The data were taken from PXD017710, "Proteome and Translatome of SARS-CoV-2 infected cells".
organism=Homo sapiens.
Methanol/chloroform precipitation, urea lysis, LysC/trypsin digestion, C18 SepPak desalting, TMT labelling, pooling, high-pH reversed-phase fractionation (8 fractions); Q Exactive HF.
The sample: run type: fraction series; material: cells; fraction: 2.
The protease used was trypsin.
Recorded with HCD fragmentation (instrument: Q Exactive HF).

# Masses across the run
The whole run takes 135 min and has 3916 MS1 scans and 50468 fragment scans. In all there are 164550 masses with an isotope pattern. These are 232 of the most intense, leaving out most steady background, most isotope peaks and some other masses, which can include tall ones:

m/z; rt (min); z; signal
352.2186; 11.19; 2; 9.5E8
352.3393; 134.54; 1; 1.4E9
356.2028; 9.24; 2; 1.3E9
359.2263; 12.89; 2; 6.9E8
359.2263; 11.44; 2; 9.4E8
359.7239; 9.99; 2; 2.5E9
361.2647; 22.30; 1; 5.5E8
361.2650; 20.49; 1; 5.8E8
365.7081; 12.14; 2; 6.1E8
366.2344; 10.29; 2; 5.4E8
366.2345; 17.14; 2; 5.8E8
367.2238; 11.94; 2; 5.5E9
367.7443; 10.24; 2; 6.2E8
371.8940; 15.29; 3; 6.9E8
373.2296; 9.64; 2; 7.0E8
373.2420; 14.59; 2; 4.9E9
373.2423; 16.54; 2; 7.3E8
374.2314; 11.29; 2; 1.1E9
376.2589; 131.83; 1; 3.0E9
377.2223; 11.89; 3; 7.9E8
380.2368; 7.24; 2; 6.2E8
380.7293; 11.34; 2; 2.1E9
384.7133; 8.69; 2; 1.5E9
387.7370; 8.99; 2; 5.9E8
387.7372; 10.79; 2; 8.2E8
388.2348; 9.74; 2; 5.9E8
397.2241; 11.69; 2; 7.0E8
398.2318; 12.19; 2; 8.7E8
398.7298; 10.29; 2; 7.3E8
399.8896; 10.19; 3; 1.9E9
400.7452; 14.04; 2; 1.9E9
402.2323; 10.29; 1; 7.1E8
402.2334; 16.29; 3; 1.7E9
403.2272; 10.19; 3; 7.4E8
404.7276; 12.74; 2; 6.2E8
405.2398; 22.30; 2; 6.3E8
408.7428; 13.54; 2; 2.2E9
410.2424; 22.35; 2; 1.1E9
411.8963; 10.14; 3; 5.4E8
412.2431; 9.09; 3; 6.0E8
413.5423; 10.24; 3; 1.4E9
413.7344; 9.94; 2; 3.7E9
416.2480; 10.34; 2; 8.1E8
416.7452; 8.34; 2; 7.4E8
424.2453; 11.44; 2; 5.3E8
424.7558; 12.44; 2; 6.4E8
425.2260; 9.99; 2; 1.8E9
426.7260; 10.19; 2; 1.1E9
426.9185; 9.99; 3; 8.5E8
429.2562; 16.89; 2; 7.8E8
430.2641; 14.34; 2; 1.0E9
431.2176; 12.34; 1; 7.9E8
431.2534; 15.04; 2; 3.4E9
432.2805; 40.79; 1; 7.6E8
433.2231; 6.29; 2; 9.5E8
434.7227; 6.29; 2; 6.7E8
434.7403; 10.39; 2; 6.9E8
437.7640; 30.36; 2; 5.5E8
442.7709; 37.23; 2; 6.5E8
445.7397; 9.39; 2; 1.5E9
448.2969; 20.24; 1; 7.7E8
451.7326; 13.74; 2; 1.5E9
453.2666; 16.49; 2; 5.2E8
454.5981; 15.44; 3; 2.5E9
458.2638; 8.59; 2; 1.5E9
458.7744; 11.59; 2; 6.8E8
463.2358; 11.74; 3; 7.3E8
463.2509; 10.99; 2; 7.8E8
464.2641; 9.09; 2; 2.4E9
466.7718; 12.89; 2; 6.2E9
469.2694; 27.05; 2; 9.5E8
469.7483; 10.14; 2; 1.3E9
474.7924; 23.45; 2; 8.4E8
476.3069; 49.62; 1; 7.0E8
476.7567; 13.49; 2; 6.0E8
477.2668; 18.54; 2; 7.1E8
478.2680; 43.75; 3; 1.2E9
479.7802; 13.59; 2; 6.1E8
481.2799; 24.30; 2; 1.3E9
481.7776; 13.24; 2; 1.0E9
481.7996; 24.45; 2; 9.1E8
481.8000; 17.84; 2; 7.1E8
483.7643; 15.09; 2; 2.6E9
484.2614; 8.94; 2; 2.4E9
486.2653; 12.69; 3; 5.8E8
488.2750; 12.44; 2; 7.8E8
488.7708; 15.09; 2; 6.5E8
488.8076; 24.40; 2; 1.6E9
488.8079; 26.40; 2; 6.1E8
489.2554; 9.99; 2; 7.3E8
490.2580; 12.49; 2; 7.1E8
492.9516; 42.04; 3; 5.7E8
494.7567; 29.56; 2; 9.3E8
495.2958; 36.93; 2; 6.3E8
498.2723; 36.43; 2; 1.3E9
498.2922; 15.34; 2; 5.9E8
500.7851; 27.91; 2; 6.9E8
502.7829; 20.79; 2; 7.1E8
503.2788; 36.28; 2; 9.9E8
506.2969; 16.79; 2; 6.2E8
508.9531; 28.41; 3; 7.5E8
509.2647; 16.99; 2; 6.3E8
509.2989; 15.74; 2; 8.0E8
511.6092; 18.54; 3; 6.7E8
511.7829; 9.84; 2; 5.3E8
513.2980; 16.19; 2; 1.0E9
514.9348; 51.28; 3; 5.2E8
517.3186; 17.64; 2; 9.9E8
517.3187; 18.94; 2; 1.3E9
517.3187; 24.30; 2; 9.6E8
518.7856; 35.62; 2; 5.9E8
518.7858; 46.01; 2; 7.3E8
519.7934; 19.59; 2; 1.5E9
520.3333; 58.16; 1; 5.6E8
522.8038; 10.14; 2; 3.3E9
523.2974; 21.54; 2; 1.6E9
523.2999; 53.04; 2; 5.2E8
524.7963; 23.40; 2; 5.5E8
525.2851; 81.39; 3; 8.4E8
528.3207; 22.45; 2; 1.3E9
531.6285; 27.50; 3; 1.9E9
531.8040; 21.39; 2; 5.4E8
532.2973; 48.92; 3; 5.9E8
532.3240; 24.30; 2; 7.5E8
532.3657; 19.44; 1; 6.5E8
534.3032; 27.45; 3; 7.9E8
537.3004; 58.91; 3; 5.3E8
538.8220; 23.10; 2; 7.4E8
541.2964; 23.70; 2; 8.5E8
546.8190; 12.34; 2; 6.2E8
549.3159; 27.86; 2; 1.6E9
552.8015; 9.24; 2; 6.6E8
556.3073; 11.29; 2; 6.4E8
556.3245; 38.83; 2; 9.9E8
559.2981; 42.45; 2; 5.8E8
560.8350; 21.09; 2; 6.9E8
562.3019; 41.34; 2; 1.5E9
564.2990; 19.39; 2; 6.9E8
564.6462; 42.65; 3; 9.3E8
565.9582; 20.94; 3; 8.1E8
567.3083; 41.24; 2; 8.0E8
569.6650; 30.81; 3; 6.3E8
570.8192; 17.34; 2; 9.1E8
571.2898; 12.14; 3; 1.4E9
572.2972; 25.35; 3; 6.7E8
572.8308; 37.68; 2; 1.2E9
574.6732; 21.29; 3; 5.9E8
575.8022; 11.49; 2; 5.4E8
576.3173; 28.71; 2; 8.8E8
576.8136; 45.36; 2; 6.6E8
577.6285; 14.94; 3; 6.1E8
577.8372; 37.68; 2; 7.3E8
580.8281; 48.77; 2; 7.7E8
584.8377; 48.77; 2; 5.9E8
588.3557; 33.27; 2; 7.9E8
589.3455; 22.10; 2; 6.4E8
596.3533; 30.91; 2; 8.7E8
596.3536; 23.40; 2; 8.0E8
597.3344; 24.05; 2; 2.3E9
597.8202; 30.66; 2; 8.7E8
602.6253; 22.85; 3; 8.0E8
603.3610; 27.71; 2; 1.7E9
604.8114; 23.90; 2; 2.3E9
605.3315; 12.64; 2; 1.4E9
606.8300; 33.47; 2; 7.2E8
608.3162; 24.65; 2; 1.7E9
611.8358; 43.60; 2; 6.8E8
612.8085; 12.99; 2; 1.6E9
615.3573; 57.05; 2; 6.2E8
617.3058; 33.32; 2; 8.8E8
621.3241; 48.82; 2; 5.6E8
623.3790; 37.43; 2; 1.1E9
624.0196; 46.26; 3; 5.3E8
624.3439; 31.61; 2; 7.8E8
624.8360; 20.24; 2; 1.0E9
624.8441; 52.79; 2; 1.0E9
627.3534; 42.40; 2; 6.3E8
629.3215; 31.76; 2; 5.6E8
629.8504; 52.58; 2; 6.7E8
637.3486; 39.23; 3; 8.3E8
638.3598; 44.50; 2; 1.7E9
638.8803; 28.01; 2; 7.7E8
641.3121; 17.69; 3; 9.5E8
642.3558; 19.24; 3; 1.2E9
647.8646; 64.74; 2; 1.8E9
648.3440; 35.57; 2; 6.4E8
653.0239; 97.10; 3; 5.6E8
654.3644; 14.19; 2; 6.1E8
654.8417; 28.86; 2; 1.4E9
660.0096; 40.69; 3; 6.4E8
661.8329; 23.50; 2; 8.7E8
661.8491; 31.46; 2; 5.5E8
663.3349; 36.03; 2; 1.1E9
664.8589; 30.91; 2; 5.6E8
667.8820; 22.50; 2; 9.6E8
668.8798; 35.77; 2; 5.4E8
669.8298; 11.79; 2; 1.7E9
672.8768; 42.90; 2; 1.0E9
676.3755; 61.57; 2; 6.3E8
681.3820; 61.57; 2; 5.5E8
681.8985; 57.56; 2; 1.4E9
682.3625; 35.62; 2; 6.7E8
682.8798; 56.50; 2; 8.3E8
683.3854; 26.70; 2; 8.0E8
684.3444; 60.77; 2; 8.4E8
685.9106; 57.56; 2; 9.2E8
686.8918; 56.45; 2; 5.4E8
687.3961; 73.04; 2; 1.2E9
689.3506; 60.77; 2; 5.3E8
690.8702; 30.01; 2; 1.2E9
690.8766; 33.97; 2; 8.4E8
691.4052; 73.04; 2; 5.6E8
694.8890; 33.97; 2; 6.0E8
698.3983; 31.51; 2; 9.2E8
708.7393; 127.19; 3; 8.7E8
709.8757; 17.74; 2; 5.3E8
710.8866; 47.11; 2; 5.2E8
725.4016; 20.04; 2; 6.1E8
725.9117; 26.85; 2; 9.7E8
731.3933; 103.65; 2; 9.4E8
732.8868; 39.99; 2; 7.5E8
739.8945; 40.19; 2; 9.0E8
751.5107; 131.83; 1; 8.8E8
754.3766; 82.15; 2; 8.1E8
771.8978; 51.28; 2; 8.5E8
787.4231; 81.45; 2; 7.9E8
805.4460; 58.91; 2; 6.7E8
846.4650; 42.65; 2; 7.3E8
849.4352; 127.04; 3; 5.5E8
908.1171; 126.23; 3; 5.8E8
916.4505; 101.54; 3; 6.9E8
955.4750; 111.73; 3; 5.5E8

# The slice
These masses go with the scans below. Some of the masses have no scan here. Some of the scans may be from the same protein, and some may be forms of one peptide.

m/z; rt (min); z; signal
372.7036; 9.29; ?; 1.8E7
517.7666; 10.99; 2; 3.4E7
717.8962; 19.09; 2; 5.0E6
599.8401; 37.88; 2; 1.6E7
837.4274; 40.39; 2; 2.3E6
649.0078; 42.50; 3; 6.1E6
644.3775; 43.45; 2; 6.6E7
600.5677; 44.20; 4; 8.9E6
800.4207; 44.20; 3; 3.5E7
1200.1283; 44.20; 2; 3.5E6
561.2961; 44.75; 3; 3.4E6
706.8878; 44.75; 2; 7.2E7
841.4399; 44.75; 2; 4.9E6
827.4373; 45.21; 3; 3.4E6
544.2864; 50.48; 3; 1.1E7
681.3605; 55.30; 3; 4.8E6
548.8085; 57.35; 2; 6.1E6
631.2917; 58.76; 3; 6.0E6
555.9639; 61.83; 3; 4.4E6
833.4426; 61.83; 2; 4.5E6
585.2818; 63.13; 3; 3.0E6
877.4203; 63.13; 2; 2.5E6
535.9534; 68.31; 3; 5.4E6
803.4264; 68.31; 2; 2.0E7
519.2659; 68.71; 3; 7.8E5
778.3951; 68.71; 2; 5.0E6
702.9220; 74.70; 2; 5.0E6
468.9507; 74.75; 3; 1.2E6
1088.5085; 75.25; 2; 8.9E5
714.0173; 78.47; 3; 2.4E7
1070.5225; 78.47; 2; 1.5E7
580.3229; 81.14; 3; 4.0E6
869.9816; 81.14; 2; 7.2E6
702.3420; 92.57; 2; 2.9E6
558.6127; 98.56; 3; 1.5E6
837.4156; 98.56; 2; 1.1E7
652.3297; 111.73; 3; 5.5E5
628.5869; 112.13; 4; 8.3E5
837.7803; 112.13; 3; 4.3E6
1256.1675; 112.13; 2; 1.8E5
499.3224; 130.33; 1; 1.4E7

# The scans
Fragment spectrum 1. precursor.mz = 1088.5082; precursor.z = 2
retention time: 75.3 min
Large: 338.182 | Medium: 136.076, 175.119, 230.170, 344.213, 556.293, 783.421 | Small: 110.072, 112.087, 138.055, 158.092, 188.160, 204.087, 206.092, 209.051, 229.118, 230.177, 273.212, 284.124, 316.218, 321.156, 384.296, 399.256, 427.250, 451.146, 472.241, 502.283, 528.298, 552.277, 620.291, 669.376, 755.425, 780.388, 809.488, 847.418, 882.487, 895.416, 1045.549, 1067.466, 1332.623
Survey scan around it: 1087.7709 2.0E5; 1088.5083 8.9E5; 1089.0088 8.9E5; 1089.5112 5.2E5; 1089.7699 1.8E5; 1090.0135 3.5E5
Fragment annotation: {"y1": 175.12, "y2": 338.18, "y4": 552.28, "y6": 780.39, "y7": 895.42, "y9": 1067.47, "b1": 344.21, "b3": 620.29, "b5": 847.42, "y1-17": 158.09, "y2-17": 321.16, "b2-64": 427.25, "b3-64": 556.29, "b4-64": 669.38, "b5-64": 783.42, "b6-64": 882.49, "b7-64": 1045.55, "b10-64": 1332.62, "a1": 316.22, "VE internal": 229.12, "YGDD internal": 451.15, "imm R-17": 112.09, "imm Y": 136.08, "cleaved tag": 230.17}
Candidate: (+229.16)-NM(+15.99)ELNVYGDDVEVDYR
Reliability: very high, 99%
Source protein: GPI-anchor transamidase (PIGK, Q92643)

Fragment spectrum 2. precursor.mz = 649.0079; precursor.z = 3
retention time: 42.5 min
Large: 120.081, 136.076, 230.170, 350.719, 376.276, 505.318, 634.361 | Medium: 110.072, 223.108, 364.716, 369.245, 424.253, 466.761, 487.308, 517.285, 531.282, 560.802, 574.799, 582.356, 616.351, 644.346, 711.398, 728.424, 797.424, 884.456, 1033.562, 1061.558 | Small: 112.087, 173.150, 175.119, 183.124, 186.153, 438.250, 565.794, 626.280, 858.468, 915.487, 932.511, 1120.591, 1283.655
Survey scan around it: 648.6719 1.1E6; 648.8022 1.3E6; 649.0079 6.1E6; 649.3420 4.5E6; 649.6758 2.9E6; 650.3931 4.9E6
Fragment annotation: {"y1": 376.28, "y2": 505.32, "y3": 634.36, "y4": 797.42, "y5": 884.46, "b4": 728.42, "b4^2": 364.72, "b5^2": 438.25, "b6": 932.51, "b6^2": 466.76, "b7": 1061.56, "b7^2": 531.28, "b8^2": 574.80, "y2-18": 487.31, "y3-18": 616.35, "b3-17": 582.36, "b4-17": 711.40, "b5-17": 858.47, "b6-17": 915.49, "b8-18^2": 565.79, "a7": 1033.56, "imm R-17": 112.09, "imm F": 120.08, "imm Y": 136.08, "cleaved tag": 230.17}
Candidate: (+229.16)-RVNEFGESYEEK(+229.16)
Reliability: very high, 99%
Source protein: Lipid scramblase CLPTM1L (CLPTM1L, Q96KA5)

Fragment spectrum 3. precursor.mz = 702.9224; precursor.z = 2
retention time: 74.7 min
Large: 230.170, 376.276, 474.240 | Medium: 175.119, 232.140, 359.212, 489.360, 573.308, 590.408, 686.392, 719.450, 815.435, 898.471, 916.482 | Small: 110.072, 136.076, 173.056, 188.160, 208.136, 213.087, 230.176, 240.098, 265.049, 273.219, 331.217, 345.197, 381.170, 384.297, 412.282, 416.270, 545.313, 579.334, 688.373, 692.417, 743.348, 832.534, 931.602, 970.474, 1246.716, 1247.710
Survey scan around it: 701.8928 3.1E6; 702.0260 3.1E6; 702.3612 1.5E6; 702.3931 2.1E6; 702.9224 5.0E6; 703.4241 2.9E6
Fragment annotation: {"y1": 376.28, "y2": 489.36, "y3": 590.41, "y4": 719.45, "y5": 832.53, "y6": 931.60, "b1": 359.21, "b2": 474.24, "b3": 573.31, "b4": 686.39, "b5": 815.44, "b6": 916.48, "b6-18": 898.47, "a1": 331.22, "a3": 545.31, "cleaved tag": 230.17}
Candidate: (+229.16)-EDVIETIK(+229.16)
Reliability: very high, 99%
Source protein: Low-density lipoprotein receptor-related protein 2 (LRP2, P98164)

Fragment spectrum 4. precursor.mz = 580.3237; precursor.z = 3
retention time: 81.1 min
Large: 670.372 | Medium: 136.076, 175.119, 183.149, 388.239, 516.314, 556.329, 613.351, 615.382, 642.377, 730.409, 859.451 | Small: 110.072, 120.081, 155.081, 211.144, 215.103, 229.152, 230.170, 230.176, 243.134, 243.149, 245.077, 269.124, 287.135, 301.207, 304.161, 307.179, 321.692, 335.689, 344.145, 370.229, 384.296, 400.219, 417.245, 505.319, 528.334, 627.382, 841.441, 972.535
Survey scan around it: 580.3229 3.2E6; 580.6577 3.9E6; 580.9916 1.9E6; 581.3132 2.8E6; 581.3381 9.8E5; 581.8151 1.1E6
Fragment annotation: {"y1": 175.12, "y2": 304.16, "y3": 417.25, "y4": 516.31, "y5": 615.38, "y6": 730.41, "y7": 859.45, "y8": 972.54, "b1": 301.21, "b2": 388.24, "b4": 556.33, "b5": 613.35, "b6": 670.37, "y2-17": 287.14, "y3-17": 400.22, "y7-18": 841.44, "b2-18": 370.23, "a4": 528.33, "a6": 642.38, "GP internal": 155.08, "PL-28 internal": 183.15, "PL internal": 211.14, "DV internal": 215.10, "LE internal": 243.13, "ED internal": 245.08, "EDV internal": 344.15, "cleaved tag": 230.17}
Candidate: (+229.16)-ASPAGGPLEDVVIER
Reliability: very high, 99%
Source protein: Peptidyl-prolyl cis-trans isomerase FKBP10 (FKBP10, Q96AY3)

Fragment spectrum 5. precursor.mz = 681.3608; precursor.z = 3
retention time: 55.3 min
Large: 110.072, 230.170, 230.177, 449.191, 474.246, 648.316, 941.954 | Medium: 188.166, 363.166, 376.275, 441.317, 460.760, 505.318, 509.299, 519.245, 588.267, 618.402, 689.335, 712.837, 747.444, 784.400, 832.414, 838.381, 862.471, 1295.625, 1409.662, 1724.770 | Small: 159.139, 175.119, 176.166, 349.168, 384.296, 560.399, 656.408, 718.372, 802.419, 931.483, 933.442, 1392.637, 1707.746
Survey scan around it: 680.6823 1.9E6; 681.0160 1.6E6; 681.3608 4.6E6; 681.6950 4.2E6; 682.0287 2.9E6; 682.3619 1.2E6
Fragment annotation: {"y1": 376.28, "y2": 505.32, "y3": 618.40, "y4": 747.44, "y5": 862.47, "b9": 1295.63, "b9^2": 648.32, "b10^2": 712.84, "b4-17": 718.37, "b5-17": 832.41, "b6-17": 931.48, "cleaved tag": 230.17}
Candidate: (+229.16)-YGRENVTMDEIEK(+229.16)
Reliability: high, 90%
Source protein: ATP-dependent translocase ABCB1 (ABCB1, P08183)

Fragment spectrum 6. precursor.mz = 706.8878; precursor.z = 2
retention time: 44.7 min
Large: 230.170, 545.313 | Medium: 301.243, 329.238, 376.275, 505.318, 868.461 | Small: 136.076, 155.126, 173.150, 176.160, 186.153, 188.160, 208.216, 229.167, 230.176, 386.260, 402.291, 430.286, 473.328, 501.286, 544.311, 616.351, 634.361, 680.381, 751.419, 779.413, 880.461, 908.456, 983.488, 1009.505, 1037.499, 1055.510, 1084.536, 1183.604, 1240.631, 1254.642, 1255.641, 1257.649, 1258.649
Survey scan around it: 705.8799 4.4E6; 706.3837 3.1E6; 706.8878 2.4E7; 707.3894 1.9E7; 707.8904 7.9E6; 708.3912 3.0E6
Fragment annotation: {"y1": 376.28, "y2": 505.32, "y3": 634.36, "y5": 868.46, "y6": 983.49, "y7": 1084.54, "b1": 329.24, "b2": 430.29, "b3": 545.31, "b5": 779.41, "b6": 908.46, "b7": 1037.50, "y3-18": 616.35, "a1": 301.24, "a2": 402.29, "a5": 751.42, "a6": 880.46, "a7": 1009.51, "imm Y": 136.08, "cleaved tag": 230.17}
Candidate: (+229.16)-VTDYAEEK(+229.16)
Reliability: very high, 99%
Source protein: Huntingtin-interacting protein K (HYPK, Q9NX55)

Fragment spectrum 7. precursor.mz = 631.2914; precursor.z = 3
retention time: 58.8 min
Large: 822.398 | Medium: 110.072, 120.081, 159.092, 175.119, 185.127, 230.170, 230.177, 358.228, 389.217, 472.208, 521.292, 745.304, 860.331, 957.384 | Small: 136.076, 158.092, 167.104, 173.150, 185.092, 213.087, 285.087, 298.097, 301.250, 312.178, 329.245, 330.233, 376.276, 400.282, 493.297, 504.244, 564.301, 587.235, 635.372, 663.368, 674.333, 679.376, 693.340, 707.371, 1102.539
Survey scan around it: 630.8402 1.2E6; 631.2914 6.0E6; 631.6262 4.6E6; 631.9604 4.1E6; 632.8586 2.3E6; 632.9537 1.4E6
Fragment annotation: {"y1": 175.12, "y2": 312.18, "y3": 472.21, "y4": 587.24, "y6": 745.30, "y7": 860.33, "y8": 957.38, "b1": 358.23, "b2": 521.29, "b3": 707.37, "b4": 822.40, "y1-17": 158.09, "a1": 330.23, "a2": 493.30, "a3": 679.38, "PD-28 internal": 185.09, "PD internal": 213.09, "C(+57.02)H internal": 298.10, "imm H": 110.07, "imm Y": 136.08, "imm W": 159.09, "cleaved tag": 230.17}
Candidate: (+229.16)-QYWDIPDGTDC(+57.02)HR
Reliability: very high, 99%
Source protein: NADH dehydrogenase [ubiquinone] 1 alpha subcomplex subunit 11 (NDUFA11, Q86Y39)

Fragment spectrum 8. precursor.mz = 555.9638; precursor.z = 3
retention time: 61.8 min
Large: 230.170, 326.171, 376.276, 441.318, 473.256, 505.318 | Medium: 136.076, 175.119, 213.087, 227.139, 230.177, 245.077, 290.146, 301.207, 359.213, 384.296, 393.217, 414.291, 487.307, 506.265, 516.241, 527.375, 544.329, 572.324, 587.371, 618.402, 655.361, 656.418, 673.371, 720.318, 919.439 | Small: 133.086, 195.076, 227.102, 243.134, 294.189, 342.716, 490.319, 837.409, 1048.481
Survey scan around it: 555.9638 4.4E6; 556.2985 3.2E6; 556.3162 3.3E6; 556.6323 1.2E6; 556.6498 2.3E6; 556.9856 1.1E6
Compared with scan 5, this peptide measures about 376.19 Da lighter. Shared peaks include that scan's y1, y2 and y3. Moved by the same mass: scan 5's b9 to 919.44 (b6 here).
Fragment annotation: {"y1": 376.28, "y2": 505.32, "y3": 618.40, "b1": 359.21, "b2": 473.26, "b3": 572.32, "b4": 673.37, "b6": 919.44, "b7": 1048.48, "y2-18": 487.31, "b4-18": 655.36, "a3": 544.33, "EI internal": 243.13, "DE internal": 245.08, "cleaved tag": 230.17}
Candidate: (+229.16)-ENVTMDEIEK(+229.16)
Reliability: very high, 99%
Source protein: ATP-dependent translocase ABCB1 (ABCB1, P08183)

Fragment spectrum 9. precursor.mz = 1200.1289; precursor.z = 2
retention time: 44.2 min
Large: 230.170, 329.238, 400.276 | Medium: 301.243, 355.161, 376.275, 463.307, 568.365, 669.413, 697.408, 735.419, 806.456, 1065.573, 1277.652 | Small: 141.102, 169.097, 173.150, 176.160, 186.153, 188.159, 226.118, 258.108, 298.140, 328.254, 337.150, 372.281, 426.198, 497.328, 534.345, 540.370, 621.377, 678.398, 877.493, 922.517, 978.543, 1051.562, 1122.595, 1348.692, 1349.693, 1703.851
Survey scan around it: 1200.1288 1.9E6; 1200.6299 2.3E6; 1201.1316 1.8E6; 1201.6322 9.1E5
Fragment annotation: {"y1": 376.28, "y2": 463.31, "y3": 534.35, "y4": 621.38, "y5": 678.40, "y6": 735.42, "y7": 806.46, "y8": 877.49, "y9": 978.54, "y10": 1065.57, "y12": 1277.65, "y13": 1348.69, "b1": 329.24, "b2": 400.28, "b3": 497.33, "b4": 568.37, "b5": 697.41, "b7": 922.52, "b8": 1051.56, "b9": 1122.60, "b16-18": 1703.85, "a1": 301.24, "a2": 372.28, "a4": 540.37, "a5": 669.41, "AP-28 internal": 141.10, "AP internal": 169.10, "PQ internal": 226.12, "QE internal": 258.11, "PAE internal": 298.14, "EPQ-18 internal": 337.15, "EPQ internal": 355.16, "AEPQ internal": 426.20, "cleaved tag": 230.17, "y13 isotope": 1349.69}
Candidate: (+229.16)-VAPAEPQEAPDSTAAGGSASK(+229.16)
Reliability: very high, 99%
Source protein: Triokinase/FMN cyclase (TKFC, Q3LXA3)

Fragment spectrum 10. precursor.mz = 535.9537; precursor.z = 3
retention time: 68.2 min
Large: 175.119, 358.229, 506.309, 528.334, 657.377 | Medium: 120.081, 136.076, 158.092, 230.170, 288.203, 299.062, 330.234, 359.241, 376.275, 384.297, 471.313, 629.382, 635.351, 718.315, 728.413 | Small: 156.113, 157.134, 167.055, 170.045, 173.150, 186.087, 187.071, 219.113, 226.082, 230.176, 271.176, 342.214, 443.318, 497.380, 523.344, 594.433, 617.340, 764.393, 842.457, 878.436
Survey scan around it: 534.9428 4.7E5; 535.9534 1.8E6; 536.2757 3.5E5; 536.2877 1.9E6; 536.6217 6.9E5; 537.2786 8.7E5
Fragment annotation: {"y1": 175.12, "y2": 288.20, "y3": 359.24, "y4": 506.31, "y5": 635.35, "y6": 764.39, "y7": 878.44, "b1": 358.23, "b2": 471.31, "b3": 528.33, "b4": 657.38, "b5": 728.41, "b6": 842.46, "y1-17": 158.09, "y2-17": 271.18, "y3-17": 342.21, "y5-18": 617.34, "a1": 330.23, "a2": 443.32, "a4": 629.38, "AN internal": 186.09, "GE internal": 187.07, "FA internal": 219.11, "imm F": 120.08, "cleaved tag": 230.17}
Candidate: (+229.16)-QLGEANEEFALR
Reliability: very high, 99%
Source protein: Lipid droplet-regulating VLDL assembly factor AUP1 (AUP1, Q9Y679)

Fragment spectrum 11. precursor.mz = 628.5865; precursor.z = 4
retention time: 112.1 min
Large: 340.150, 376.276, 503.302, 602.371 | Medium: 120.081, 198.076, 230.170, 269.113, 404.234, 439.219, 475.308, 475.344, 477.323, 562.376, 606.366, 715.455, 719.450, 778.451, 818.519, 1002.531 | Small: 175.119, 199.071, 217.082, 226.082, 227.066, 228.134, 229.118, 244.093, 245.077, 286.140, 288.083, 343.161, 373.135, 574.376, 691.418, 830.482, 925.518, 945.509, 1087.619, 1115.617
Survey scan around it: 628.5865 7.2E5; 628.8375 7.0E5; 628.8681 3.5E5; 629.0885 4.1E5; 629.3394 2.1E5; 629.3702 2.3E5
Fragment annotation: {"y1": 376.28, "y2": 475.34, "y3": 562.38, "y4": 691.42, "y5": 778.45, "y6": 925.52, "b2": 404.23, "b3": 503.30, "b4": 602.37, "b5": 715.46, "b6": 830.48, "b7": 945.51, "b8": 1002.53, "b9": 1115.62, "a3": 475.31, "a4": 574.38, "a9": 1087.62, "SE-18 internal": 199.07, "SE internal": 217.08, "DE-18 internal": 227.07, "VQ internal": 228.13, "LD internal": 229.12, "QD internal": 244.09, "DE internal": 245.08, "DGL internal": 286.14, "DDG internal": 288.08, "VQD internal": 343.16, "QDE internal": 373.14, "imm F": 120.08, "cleaved tag": 230.17}
Candidate: (+229.16)-SSVVLDDGLVQDEFSESVK(+229.16)
Reliability: very high, 99%
Source protein: Leucyl-cystinyl aminopeptidase (LNPEP, Q9UIQ6)

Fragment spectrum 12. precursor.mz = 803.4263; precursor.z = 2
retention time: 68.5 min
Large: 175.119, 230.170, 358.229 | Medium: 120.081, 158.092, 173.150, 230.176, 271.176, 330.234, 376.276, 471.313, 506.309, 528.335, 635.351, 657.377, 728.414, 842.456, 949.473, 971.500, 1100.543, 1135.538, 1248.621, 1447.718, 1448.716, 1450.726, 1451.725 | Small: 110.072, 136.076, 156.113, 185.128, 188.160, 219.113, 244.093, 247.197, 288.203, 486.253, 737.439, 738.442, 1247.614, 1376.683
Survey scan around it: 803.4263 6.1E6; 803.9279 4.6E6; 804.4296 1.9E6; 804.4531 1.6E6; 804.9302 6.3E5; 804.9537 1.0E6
Same neutral mass as scan 10, in a different charge state and at about the same time. Shared peaks include that scan's b3, b4, b5, b6, y1, y2, y4 and y5.
Fragment annotation: {"y1": 175.12, "y2": 288.20, "y4": 506.31, "y5": 635.35, "y8": 949.47, "y10": 1135.54, "y11": 1248.62, "b1": 358.23, "b2": 471.31, "b3": 528.34, "b4": 657.38, "b5": 728.41, "b6": 842.46, "b7": 971.50, "b8": 1100.54, "b9": 1247.61, "y1-17": 158.09, "y2-17": 271.18, "a1": 330.23, "AL internal": 185.13, "FA internal": 219.11, "NE internal": 244.09, "imm F": 120.08, "cleaved tag": 230.17}
Candidate: (+229.16)-QLGEANEEFALR
Reliability: very high, 99%
Source protein: Lipid droplet-regulating VLDL assembly factor AUP1 (AUP1, Q9Y679)

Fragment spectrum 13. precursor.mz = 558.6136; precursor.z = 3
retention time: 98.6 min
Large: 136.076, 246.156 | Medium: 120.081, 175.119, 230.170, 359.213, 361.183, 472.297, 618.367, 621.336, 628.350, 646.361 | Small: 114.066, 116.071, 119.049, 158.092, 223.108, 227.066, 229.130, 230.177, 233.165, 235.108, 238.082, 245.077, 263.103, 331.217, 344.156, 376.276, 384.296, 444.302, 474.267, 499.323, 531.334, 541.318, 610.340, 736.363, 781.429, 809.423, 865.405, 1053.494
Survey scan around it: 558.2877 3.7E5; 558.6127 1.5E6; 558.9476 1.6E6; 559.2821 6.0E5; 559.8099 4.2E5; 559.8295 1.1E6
Fragment annotation: {"y1": 175.12, "y2": 246.16, "y3": 361.18, "y4": 474.27, "y5": 621.34, "y6": 736.36, "y7": 865.41, "b1": 359.21, "b2": 472.30, "b4": 646.36, "b5": 809.42, "b7": 1053.49, "y1-17": 158.09, "y2-17": 229.13, "y3-17": 344.16, "b3-18": 541.32, "b4-18": 628.35, "a1": 331.22, "a2": 444.30, "a3": 531.33, "a4": 618.37, "a5": 781.43, "ED-18 internal": 227.07, "DF-28 internal": 235.11, "ED internal": 245.08, "DF internal": 263.10, "imm F": 120.08, "imm Y": 136.08, "cleaved tag": 230.17}
Candidate: (+229.16)-ELSSYEDFLDAR
Reliability: very high, 99%
Source protein: Leucyl-cystinyl aminopeptidase (LNPEP, Q9UIQ6)

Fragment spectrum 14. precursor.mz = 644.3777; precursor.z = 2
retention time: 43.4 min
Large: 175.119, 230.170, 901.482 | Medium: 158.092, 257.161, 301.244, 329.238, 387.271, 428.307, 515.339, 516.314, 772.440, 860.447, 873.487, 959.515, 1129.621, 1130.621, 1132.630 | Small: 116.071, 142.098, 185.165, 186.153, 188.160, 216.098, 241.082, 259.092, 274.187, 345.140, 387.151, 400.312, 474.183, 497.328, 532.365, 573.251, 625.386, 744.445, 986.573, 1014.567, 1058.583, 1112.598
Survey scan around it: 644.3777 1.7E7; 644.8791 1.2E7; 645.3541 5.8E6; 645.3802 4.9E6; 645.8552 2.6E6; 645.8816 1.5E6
Fragment annotation: {"y1": 175.12, "y2": 274.19, "y3": 387.27, "y4": 516.31, "y7": 860.45, "y8": 959.52, "b1": 329.24, "b2": 428.31, "b3": 515.34, "b5": 772.44, "b6": 901.48, "b7": 1014.57, "y1-17": 158.09, "y2-17": 257.16, "b3-18": 497.33, "b4-18": 625.39, "a1": 301.24, "a2": 400.31, "a5": 744.45, "a6": 873.49, "a7": 986.57, "SQ internal": 216.10, "EE-18 internal": 241.08, "EE internal": 259.09, "SQE internal": 345.14, "QEE internal": 387.15, "SQEE internal": 474.18, "cleaved tag": 230.17}
Candidate: (+229.16)-VVSQEEIVR
Reliability: very high, 99%
Source protein: ATP-dependent translocase ABCB1 (ABCB1, P08183)

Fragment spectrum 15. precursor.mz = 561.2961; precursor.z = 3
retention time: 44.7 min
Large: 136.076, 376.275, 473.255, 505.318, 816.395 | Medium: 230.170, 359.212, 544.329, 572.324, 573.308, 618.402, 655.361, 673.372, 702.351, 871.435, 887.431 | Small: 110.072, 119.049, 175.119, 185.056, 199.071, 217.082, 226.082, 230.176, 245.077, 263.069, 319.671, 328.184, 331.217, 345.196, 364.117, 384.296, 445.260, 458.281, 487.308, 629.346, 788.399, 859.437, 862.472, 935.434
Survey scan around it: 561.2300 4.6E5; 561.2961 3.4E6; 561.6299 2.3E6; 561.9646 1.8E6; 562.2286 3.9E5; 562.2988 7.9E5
Against scan 8, the neutral mass is about 16.00 Da heavier. The peaks in common include that scan's b1, b2, b3, b4, y1, y2 and y3. Moved by the same mass: scan 8's b6 to 935.43.
Fragment annotation: {"y1": 376.28, "y2": 505.32, "y3": 618.40, "y5": 862.47, "b1": 359.21, "b2": 473.26, "b3": 572.32, "b4": 673.37, "b6": 935.43, "y2-18": 487.31, "b4-18": 655.36, "b6-64": 871.44, "a1": 331.22, "a2": 445.26, "a3": 544.33, "DE-28 internal": 217.08, "DE internal": 245.08, "M(+15.99)D internal": 263.07, "TM(+15.99)D internal": 364.12, "cleaved tag": 230.17}
Candidate: (+229.16)-ENVTM(+15.99)DEIEK(+229.16)
Reliability: very high, 99%
Source protein: ATP-dependent translocase ABCB1 (ABCB1, P08183)

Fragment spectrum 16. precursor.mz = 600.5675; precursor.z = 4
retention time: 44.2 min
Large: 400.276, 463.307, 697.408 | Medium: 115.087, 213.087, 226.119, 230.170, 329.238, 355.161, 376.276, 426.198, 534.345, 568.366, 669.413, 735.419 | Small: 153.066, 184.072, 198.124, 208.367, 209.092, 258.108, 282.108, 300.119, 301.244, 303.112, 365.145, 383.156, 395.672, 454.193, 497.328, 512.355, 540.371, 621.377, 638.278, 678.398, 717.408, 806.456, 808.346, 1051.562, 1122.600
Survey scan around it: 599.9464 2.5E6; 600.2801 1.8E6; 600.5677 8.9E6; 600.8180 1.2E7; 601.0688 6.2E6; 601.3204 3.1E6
Same neutral mass as scan 9, in a different charge state and at about the same time. Shared peaks include scan 9's b9, y1, y2, y3, y4, y5, y6 and y7.
Fragment annotation: {"y1": 376.28, "y2": 463.31, "y3": 534.35, "y4": 621.38, "y5": 678.40, "y6": 735.42, "y7": 806.46, "b1": 329.24, "b2": 400.28, "b3": 497.33, "b4": 568.37, "b5": 697.41, "b8": 1051.56, "b9": 1122.60, "y6-18": 717.41, "a1": 301.24, "a4": 540.37, "a5": 669.41, "PQ-28 internal": 198.12, "PD internal": 213.09, "PQ internal": 226.12, "QE internal": 258.11, "PDS-18 internal": 282.11, "PDS internal": 300.12, "EPQ internal": 355.16, "AEPQ internal": 426.20, "PQEAPD internal": 638.28, "cleaved tag": 230.17}
Candidate: (+229.16)-VAPAEPQEAPDSTAAGGSASK(+229.16)
Reliability: very high, 99%
Source protein: Triokinase/FMN cyclase (TKFC, Q3LXA3)

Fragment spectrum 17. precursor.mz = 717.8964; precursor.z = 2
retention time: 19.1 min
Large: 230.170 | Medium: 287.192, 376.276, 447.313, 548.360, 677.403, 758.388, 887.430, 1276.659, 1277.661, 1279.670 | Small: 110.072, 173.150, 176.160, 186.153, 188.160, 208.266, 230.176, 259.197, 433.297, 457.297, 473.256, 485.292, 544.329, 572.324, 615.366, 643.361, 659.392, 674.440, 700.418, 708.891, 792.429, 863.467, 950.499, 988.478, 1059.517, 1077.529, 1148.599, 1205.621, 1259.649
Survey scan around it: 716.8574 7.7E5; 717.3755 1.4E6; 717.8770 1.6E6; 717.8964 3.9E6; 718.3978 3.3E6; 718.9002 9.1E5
Fragment annotation: {"y1": 376.28, "y2": 447.31, "y3": 548.36, "y4": 677.40, "y5": 792.43, "y6": 863.47, "y7": 950.50, "y9": 1148.60, "b1": 287.19, "b3": 485.29, "b4": 572.32, "b5": 643.36, "b6": 758.39, "b7": 887.43, "b8": 988.48, "b9": 1059.52, "y4-18": 659.39, "a1": 259.20, "a3": 457.30, "a4": 544.33, "a5": 615.37, "prec-18^2": 708.89, "cleaved tag": 230.17}
Candidate: (+229.16)-GPTSADETAK(+229.16)
Reliability: very high, 99%
Source protein: tRNA (guanine(27)-N(2))-dimethyltransferase (TRMT1L, Q7Z2T5)

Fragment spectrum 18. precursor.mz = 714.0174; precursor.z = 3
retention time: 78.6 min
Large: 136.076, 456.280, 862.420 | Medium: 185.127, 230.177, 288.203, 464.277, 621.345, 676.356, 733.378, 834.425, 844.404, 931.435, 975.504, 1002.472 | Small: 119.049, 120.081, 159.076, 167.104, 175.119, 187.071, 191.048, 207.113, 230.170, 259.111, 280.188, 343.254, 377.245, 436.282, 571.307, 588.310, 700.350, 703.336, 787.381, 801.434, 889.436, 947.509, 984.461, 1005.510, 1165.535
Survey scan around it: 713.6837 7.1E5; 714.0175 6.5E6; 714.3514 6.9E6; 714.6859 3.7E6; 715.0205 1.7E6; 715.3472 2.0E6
Fragment annotation: {"y1": 175.12, "y2": 288.20, "y5": 588.31, "y6": 703.34, "y8": 889.44, "b1": 343.25, "b3": 621.35, "b7": 1005.51, "b5-18": 801.43, "imm Y": 136.08, "cleaved tag": 230.17}
Candidate: (+229.16)-LYDPTEGM(+15.99)VSVDGQDIR
Reliability: very high, 99%
Source protein: ATP-dependent translocase ABCB1 (ABCB1, P08183)

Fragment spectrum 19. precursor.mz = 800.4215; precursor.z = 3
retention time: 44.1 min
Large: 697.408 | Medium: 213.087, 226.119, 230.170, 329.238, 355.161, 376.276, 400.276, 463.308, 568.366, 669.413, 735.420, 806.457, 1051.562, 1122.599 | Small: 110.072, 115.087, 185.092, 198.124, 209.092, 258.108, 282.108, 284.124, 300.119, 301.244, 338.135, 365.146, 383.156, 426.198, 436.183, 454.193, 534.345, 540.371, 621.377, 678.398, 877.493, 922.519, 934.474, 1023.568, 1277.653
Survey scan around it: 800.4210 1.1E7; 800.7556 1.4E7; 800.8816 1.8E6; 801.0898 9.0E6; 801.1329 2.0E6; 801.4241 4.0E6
Same neutral mass as scan 9, in a different charge state and at about the same time. The peaks in common include that scan's y2, y3, y4, y5, y6, y7, y8 and y12.
Fragment annotation: {"y1": 376.28, "y2": 463.31, "y3": 534.35, "y4": 621.38, "y5": 678.40, "y6": 735.42, "y7": 806.46, "y8": 877.49, "y12": 1277.65, "b1": 329.24, "b2": 400.28, "b4": 568.37, "b5": 697.41, "b7": 922.52, "b8": 1051.56, "b9": 1122.60, "a1": 301.24, "a4": 540.37, "a5": 669.41, "a8": 1023.57, "PD-28 internal": 185.09, "PQ-28 internal": 198.12, "PD internal": 213.09, "PQ internal": 226.12, "QE internal": 258.11, "PDS-18 internal": 282.11, "APD internal": 284.12, "PDS internal": 300.12, "EPQ internal": 355.16, "AEPQ internal": 426.20, "cleaved tag": 230.17}
Candidate: (+229.16)-VAPAEPQEAPDSTAAGGSASK(+229.16)
Reliability: very high, 99%
Source protein: Triokinase/FMN cyclase (TKFC, Q3LXA3)

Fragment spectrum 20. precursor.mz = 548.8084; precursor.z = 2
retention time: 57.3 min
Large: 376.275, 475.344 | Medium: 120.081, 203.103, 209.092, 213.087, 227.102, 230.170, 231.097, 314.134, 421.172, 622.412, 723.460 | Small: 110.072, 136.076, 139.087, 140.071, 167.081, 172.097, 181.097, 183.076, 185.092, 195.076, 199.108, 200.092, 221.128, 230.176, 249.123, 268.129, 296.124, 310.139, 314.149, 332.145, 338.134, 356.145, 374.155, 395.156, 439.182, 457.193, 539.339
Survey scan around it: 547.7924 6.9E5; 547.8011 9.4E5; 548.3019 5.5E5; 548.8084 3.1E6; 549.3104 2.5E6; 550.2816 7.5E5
Fragment annotation: {"y1": 376.28, "y2": 475.34, "y3": 622.41, "y4": 723.46, "b3": 374.16, "b2-18": 227.10, "b3-18": 356.15, "b4-18": 457.19, "TE-28 internal": 203.10, "TE-18 internal": 213.09, "TF-28 internal": 221.13, "TE internal": 231.10, "TF internal": 249.12, "TET-18 internal": 314.13, "TET internal": 332.15, "imm F": 120.08, "cleaved tag": 230.17}
Candidate: (+42.01)-TTETFVK(+229.16)
Reliability: very high, 99%
Source protein: SOSS complex subunit B1 (NABP2, Q9BQ15)

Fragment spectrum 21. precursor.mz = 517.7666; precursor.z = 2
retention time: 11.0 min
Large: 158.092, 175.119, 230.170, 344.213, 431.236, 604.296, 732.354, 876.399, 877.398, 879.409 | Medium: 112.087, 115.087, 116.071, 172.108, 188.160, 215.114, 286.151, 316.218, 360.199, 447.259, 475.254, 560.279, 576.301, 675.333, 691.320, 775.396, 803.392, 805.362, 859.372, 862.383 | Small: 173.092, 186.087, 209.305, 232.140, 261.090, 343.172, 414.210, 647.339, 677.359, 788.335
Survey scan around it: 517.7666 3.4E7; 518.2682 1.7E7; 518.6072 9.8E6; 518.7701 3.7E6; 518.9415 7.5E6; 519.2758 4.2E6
Fragment annotation: {"y1": 175.12, "y2": 232.14, "y4": 360.20, "y5": 431.24, "y6": 560.28, "y7": 691.32, "b1": 344.21, "b2": 475.25, "b3": 604.30, "b4": 675.33, "b5": 732.35, "b6": 803.39, "y1-17": 158.09, "y2-17": 215.11, "y3-17": 286.15, "y4-17": 343.17, "y5-17": 414.21, "a1": 316.22, "a2": 447.26, "a3": 576.30, "a4": 647.34, "a6": 775.40, "GAG internal": 186.09, "ME internal": 261.09, "imm R-17": 112.09, "cleaved tag": 230.17}
Candidate: (+229.16)-NMEAGAGR
Reliability: very high, 99%
Source protein: Triokinase/FMN cyclase (TKFC, Q3LXA3)

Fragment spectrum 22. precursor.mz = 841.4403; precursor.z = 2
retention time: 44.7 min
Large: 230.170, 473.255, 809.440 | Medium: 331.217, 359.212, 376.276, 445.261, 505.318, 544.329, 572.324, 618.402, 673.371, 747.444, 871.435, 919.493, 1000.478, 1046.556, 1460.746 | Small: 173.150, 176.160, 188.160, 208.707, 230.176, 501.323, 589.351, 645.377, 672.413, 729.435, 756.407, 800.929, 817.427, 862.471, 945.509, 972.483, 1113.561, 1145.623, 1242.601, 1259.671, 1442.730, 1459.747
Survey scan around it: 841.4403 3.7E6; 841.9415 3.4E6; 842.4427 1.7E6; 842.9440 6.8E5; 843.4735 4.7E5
Same neutral mass as scan 15, at another charge and at about the same time. The peaks in common include that scan's b1, b2, b3, b4, y1, y2, y3 and y5.
Fragment annotation: {"y1": 376.28, "y2": 505.32, "y3": 618.40, "y4": 747.44, "y5": 862.47, "b1": 359.21, "b2": 473.26, "b3": 572.32, "b4": 673.37, "y4-18": 729.44, "y6-64": 945.51, "y7-64": 1046.56, "y8-64": 1145.62, "y9-64": 1259.67, "b5-64": 756.41, "b6-64": 871.44, "b7-64": 1000.48, "b8-64": 1113.56, "b9-64": 1242.60, "a1": 331.22, "a2": 445.26, "a3": 544.33, "a4": 645.38, "prec-64^2": 809.44, "cleaved tag": 230.17}
Candidate: (+229.16)-ENVTM(+15.99)DEIEK(+229.16)
Reliability: very high, 99%
Source protein: ATP-dependent translocase ABCB1 (ABCB1, P08183)

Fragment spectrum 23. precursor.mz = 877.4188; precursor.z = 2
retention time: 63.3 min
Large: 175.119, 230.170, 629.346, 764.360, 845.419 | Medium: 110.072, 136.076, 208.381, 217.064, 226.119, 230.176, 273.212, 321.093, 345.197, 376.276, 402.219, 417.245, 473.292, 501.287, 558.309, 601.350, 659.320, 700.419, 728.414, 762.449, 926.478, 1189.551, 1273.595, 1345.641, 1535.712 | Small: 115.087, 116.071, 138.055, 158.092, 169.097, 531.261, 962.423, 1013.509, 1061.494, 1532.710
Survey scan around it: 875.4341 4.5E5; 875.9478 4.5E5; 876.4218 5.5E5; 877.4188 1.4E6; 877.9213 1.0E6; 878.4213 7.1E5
Fragment annotation: {"y1": 175.12, "y3": 417.25, "y6": 764.36, "b1": 345.20, "b2": 402.22, "b3": 501.29, "b4": 558.31, "b5": 629.35, "b6": 728.41, "y1-17": 158.09, "y5-18": 659.32, "y8-64": 962.42, "y9-64": 1061.49, "y11-64": 1189.55, "y13-64": 1345.64, "b8-64": 926.48, "b9-64": 1013.51, "b11-64": 1273.60, "a3": 473.29, "a5": 601.35, "a6": 700.42, "prec-64^2": 845.42, "cleaved tag": 230.17}
Candidate: (+229.16)-DGVGAVM(+15.99)DSMELER
Reliability: high, 95%
Source protein: Elongation factor G, mitochondrial (GFM1, Q96RP9)

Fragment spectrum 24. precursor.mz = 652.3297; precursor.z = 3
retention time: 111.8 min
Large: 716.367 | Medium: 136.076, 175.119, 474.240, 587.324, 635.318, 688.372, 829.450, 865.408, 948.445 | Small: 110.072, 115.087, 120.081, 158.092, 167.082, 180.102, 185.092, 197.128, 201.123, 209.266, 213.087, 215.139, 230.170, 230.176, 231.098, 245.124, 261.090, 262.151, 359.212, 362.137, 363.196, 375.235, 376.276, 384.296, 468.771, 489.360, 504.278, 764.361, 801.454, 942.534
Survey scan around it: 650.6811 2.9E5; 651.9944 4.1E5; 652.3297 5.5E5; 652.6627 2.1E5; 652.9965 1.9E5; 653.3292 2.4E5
Fragment annotation: {"y1": 175.12, "y2": 262.15, "y3": 375.24, "y4": 504.28, "y5": 635.32, "y6": 764.36, "y7": 865.41, "b1": 359.21, "b2": 474.24, "b3": 587.32, "b4": 716.37, "b5": 829.45, "b6": 942.53, "y1-17": 158.09, "y2-17": 245.12, "y8-64": 948.45, "a4": 688.37, "a5": 801.45, "IS internal": 201.12, "TE-18 internal": 213.09, "TE internal": 231.10, "EM internal": 261.09, "TEM internal": 362.14, "cleaved tag": 230.17}
Candidate: (+229.16)-EDLELIM(+15.99)TEMEISR selected as M+1
Reliability: very high, 99%
Source protein: Huntingtin-interacting protein K (HYPK, Q9NX55)

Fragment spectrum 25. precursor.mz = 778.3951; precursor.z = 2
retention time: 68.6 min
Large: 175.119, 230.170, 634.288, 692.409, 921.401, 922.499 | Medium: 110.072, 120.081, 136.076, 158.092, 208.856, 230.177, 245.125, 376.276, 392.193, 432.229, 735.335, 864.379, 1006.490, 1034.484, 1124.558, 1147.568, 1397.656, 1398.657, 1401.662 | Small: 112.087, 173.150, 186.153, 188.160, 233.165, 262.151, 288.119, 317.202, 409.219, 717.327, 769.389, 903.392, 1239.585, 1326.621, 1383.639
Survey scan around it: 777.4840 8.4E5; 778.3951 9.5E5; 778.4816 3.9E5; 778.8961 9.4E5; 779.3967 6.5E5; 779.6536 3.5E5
Fragment annotation: {"y1": 175.12, "y2": 262.15, "y3": 409.22, "y6": 692.41, "y8": 922.50, "y10": 1124.56, "y11": 1239.59, "b1": 317.20, "b2": 432.23, "b4": 634.29, "b5": 735.34, "b6": 864.38, "b7": 921.40, "b8": 1034.48, "b9": 1147.57, "y1-17": 158.09, "y2-17": 245.13, "y3-17": 392.19, "b5-18": 717.33, "b7-18": 903.39, "a8": 1006.49, "prec-18^2": 769.39, "TEG internal": 288.12, "imm R-17": 112.09, "imm F": 120.08, "cleaved tag": 230.17}
Candidate: (+229.16)-SDSDTEGLLFSR
Reliability: very high, 99%
Source protein: Band 4.1-like protein 1 (EPB41L1, Q9H4G0)

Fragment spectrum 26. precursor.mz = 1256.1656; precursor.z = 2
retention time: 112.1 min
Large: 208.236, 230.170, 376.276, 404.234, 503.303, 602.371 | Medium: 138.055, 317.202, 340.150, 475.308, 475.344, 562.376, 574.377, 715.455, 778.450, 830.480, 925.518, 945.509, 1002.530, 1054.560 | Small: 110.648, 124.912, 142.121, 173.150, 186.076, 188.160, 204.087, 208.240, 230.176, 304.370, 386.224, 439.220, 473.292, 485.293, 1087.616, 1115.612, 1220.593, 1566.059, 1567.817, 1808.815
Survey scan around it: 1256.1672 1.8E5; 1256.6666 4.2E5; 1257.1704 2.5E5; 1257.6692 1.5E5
The same neutral mass as scan 11, in a different charge state and at about the same time. Shared peaks include scan 11's b7, b8, b9, y1, y2, y3, y5 and y6.
Fragment annotation: {"y1": 376.28, "y2": 475.34, "y3": 562.38, "y5": 778.45, "y6": 925.52, "y7": 1054.56, "b1": 317.20, "b2": 404.23, "b3": 503.30, "b4": 602.37, "b5": 715.46, "b6": 830.48, "b7": 945.51, "b8": 1002.53, "b9": 1115.61, "b2-18": 386.22, "b3-18": 485.29, "a3": 475.31, "a4": 574.38, "a9": 1087.62, "cleaved tag": 230.17}
Candidate: (+229.16)-SSVVLDDGLVQDEFSESVK(+229.16)
Reliability: very high, 99%
Source protein: Leucyl-cystinyl aminopeptidase (LNPEP, Q9UIQ6)

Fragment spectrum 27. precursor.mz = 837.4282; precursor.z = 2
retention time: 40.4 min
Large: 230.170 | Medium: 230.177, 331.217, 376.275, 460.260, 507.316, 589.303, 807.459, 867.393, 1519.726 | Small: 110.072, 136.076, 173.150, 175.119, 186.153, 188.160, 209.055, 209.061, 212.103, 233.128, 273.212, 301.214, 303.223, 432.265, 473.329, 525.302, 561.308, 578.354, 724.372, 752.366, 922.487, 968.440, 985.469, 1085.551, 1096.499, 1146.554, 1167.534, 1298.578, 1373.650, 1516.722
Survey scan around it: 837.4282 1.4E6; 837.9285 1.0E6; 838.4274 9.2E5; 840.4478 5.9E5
Fragment annotation: {"y1": 376.28, "y2": 507.32, "y3": 578.35, "y5": 807.46, "y6": 922.49, "y7": 1085.55, "b1": 331.22, "b2": 460.26, "b3": 589.30, "b4": 752.37, "b5": 867.39, "b6": 968.44, "b7": 1096.50, "b8": 1167.53, "b9": 1298.58, "a1": 303.22, "a2": 432.27, "a3": 561.31, "a4": 724.37, "imm Y": 136.08, "cleaved tag": 230.17}
Candidate: (+229.16)-TEEYDTQAMK(+229.16)
Reliability: very high, 99%
Source protein: Lipid scramblase CLPTM1L (CLPTM1L, Q96KA5)

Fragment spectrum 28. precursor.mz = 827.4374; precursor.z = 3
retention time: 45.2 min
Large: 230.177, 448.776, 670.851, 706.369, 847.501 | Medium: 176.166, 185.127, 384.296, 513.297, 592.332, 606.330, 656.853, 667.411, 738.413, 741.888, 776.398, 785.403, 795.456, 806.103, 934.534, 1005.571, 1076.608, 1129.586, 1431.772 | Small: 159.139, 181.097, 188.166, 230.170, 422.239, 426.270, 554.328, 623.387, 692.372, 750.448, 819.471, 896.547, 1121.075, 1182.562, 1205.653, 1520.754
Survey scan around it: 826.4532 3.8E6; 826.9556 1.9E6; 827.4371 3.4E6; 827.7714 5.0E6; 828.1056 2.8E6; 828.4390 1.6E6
Fragment annotation: no assignments
Candidate: unknown

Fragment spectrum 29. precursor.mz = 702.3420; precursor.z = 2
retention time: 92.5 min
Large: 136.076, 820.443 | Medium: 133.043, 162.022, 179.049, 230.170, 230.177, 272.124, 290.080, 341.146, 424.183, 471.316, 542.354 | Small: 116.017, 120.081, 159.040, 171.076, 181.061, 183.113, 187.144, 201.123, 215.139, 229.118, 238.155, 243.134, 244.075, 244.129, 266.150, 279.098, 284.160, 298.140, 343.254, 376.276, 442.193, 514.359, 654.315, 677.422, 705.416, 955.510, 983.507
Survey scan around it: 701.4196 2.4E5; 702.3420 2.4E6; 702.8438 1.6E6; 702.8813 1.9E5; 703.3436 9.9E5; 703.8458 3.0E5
Fragment annotation: {"y1": 179.05, "b1": 343.25, "b2": 471.32, "b3": 542.35, "b4": 705.42, "b5": 820.44, "b6": 983.51, "y2-18": 290.08, "a3": 514.36, "a4": 677.42, "a6": 955.51, "LE-28 internal": 215.14, "LE internal": 243.13, "YD internal": 279.10, "imm C(cam)": 133.04, "imm Y": 136.08, "cleaved tag": 230.17}
Candidate: (+229.16)-IQAYDYLEC(+57.02)
Reliability: very high, 99%
Source protein: Rho-related GTP-binding protein RhoB (RHOB, P62745)

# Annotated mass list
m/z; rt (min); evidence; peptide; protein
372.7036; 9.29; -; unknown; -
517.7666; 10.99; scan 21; (+229.16)-NMEAGAGR; TKFC
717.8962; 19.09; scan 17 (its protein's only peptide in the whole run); (+229.16)-GPTSADETAK(+229.16); TRMT1L (rests on one peptide)
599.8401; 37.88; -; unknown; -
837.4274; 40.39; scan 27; (+229.16)-TEEYDTQAMK(+229.16); CLPTM1L
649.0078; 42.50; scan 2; (+229.16)-RVNEFGESYEEK(+229.16); CLPTM1L
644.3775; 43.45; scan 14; (+229.16)-VVSQEEIVR; ABCB1
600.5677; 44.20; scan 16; (+229.16)-VAPAEPQEAPDSTAAGGSASK(+229.16); TKFC
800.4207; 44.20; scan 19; (+229.16)-VAPAEPQEAPDSTAAGGSASK(+229.16); TKFC
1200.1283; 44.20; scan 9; (+229.16)-VAPAEPQEAPDSTAAGGSASK(+229.16); TKFC
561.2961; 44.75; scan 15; (+229.16)-ENVTM(+15.99)DEIEK(+229.16); ABCB1
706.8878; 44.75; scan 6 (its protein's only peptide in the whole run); (+229.16)-VTDYAEEK(+229.16); HYPK (rests on one peptide)
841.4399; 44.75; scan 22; (+229.16)-ENVTM(+15.99)DEIEK(+229.16); ABCB1
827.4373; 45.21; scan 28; unknown; -
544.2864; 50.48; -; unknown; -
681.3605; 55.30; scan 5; (+229.16)-YGRENVTMDEIEK(+229.16); ABCB1
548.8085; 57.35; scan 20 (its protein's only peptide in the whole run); (+42.01)-TTETFVK(+229.16); NABP2 (rests on one peptide)
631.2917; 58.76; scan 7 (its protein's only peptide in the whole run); (+229.16)-QYWDIPDGTDC(+57.02)HR; NDUFA11 (rests on one peptide)
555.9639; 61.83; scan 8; (+229.16)-ENVTMDEIEK(+229.16); ABCB1
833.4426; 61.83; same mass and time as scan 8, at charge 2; (+229.16)-ENVTMDEIEK(+229.16); ABCB1
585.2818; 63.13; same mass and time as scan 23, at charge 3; (+229.16)-DGVGAVM(+15.99)DSMELER; GFM1
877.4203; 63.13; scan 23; (+229.16)-DGVGAVM(+15.99)DSMELER; GFM1
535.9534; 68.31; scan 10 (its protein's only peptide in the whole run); (+229.16)-QLGEANEEFALR; AUP1 (rests on one peptide)
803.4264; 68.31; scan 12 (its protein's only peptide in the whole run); (+229.16)-QLGEANEEFALR; AUP1 (rests on one peptide)
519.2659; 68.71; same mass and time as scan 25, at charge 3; (+229.16)-SDSDTEGLLFSR; EPB41L1
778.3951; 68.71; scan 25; (+229.16)-SDSDTEGLLFSR; EPB41L1
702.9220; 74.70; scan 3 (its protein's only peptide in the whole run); (+229.16)-EDVIETIK(+229.16); LRP2 (rests on one peptide)
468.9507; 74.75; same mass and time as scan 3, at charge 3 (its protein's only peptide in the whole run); (+229.16)-EDVIETIK(+229.16); LRP2 (rests on one peptide)
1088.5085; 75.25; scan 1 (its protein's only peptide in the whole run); (+229.16)-NM(+15.99)ELNVYGDDVEVDYR; PIGK (rests on one peptide)
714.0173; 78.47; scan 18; (+229.16)-LYDPTEGM(+15.99)VSVDGQDIR; ABCB1
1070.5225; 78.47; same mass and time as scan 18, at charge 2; (+229.16)-LYDPTEGM(+15.99)VSVDGQDIR; ABCB1
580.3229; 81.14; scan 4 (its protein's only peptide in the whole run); (+229.16)-ASPAGGPLEDVVIER; FKBP10 (rests on one peptide)
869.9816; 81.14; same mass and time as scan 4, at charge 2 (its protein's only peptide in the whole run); (+229.16)-ASPAGGPLEDVVIER; FKBP10 (rests on one peptide)
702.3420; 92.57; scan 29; (+229.16)-IQAYDYLEC(+57.02); RHOB
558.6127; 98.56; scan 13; (+229.16)-ELSSYEDFLDAR; LNPEP
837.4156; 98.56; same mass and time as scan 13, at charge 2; (+229.16)-ELSSYEDFLDAR; LNPEP
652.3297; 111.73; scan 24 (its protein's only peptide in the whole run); (+229.16)-EDLELIM(+15.99)TEMEISR selected as M+1; HYPK (rests on one peptide)
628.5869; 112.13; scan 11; (+229.16)-SSVVLDDGLVQDEFSESVK(+229.16); LNPEP
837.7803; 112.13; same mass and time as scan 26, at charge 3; (+229.16)-SSVVLDDGLVQDEFSESVK(+229.16); LNPEP
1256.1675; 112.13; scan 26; (+229.16)-SSVVLDDGLVQDEFSESVK(+229.16); LNPEP
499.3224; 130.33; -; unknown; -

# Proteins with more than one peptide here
- Scans 2 and 27: 2 peptides of Lipid scramblase CLPTM1L (CLPTM1L, Q96KA5). These scans cover residues 393-402 and 519-530 of its 538 residues.
- Scans 5, 8, 14, 15, 18 and 22: 4 peptides of ATP-dependent translocase ABCB1 (ABCB1, P08183). These scans cover residues 443-459, 490-502 and 1139-1147 of its 1280 residues.
- Scans 6 and 24: 2 peptides of Huntingtin-interacting protein K (HYPK, Q9NX55). These scans cover residues 38-45 and 85-98 of its 121 residues.
- Scans 9, 16, 19 and 21: 2 peptides of Triokinase/FMN cyclase (TKFC, Q3LXA3). These scans cover residues 352-372 and 536-543 of its 575 residues.
- Scans 11, 13 and 26: 2 peptides of Leucyl-cystinyl aminopeptidase (LNPEP, Q9UIQ6). These scans cover residues 335-353 and 504-515 of its 1025 residues.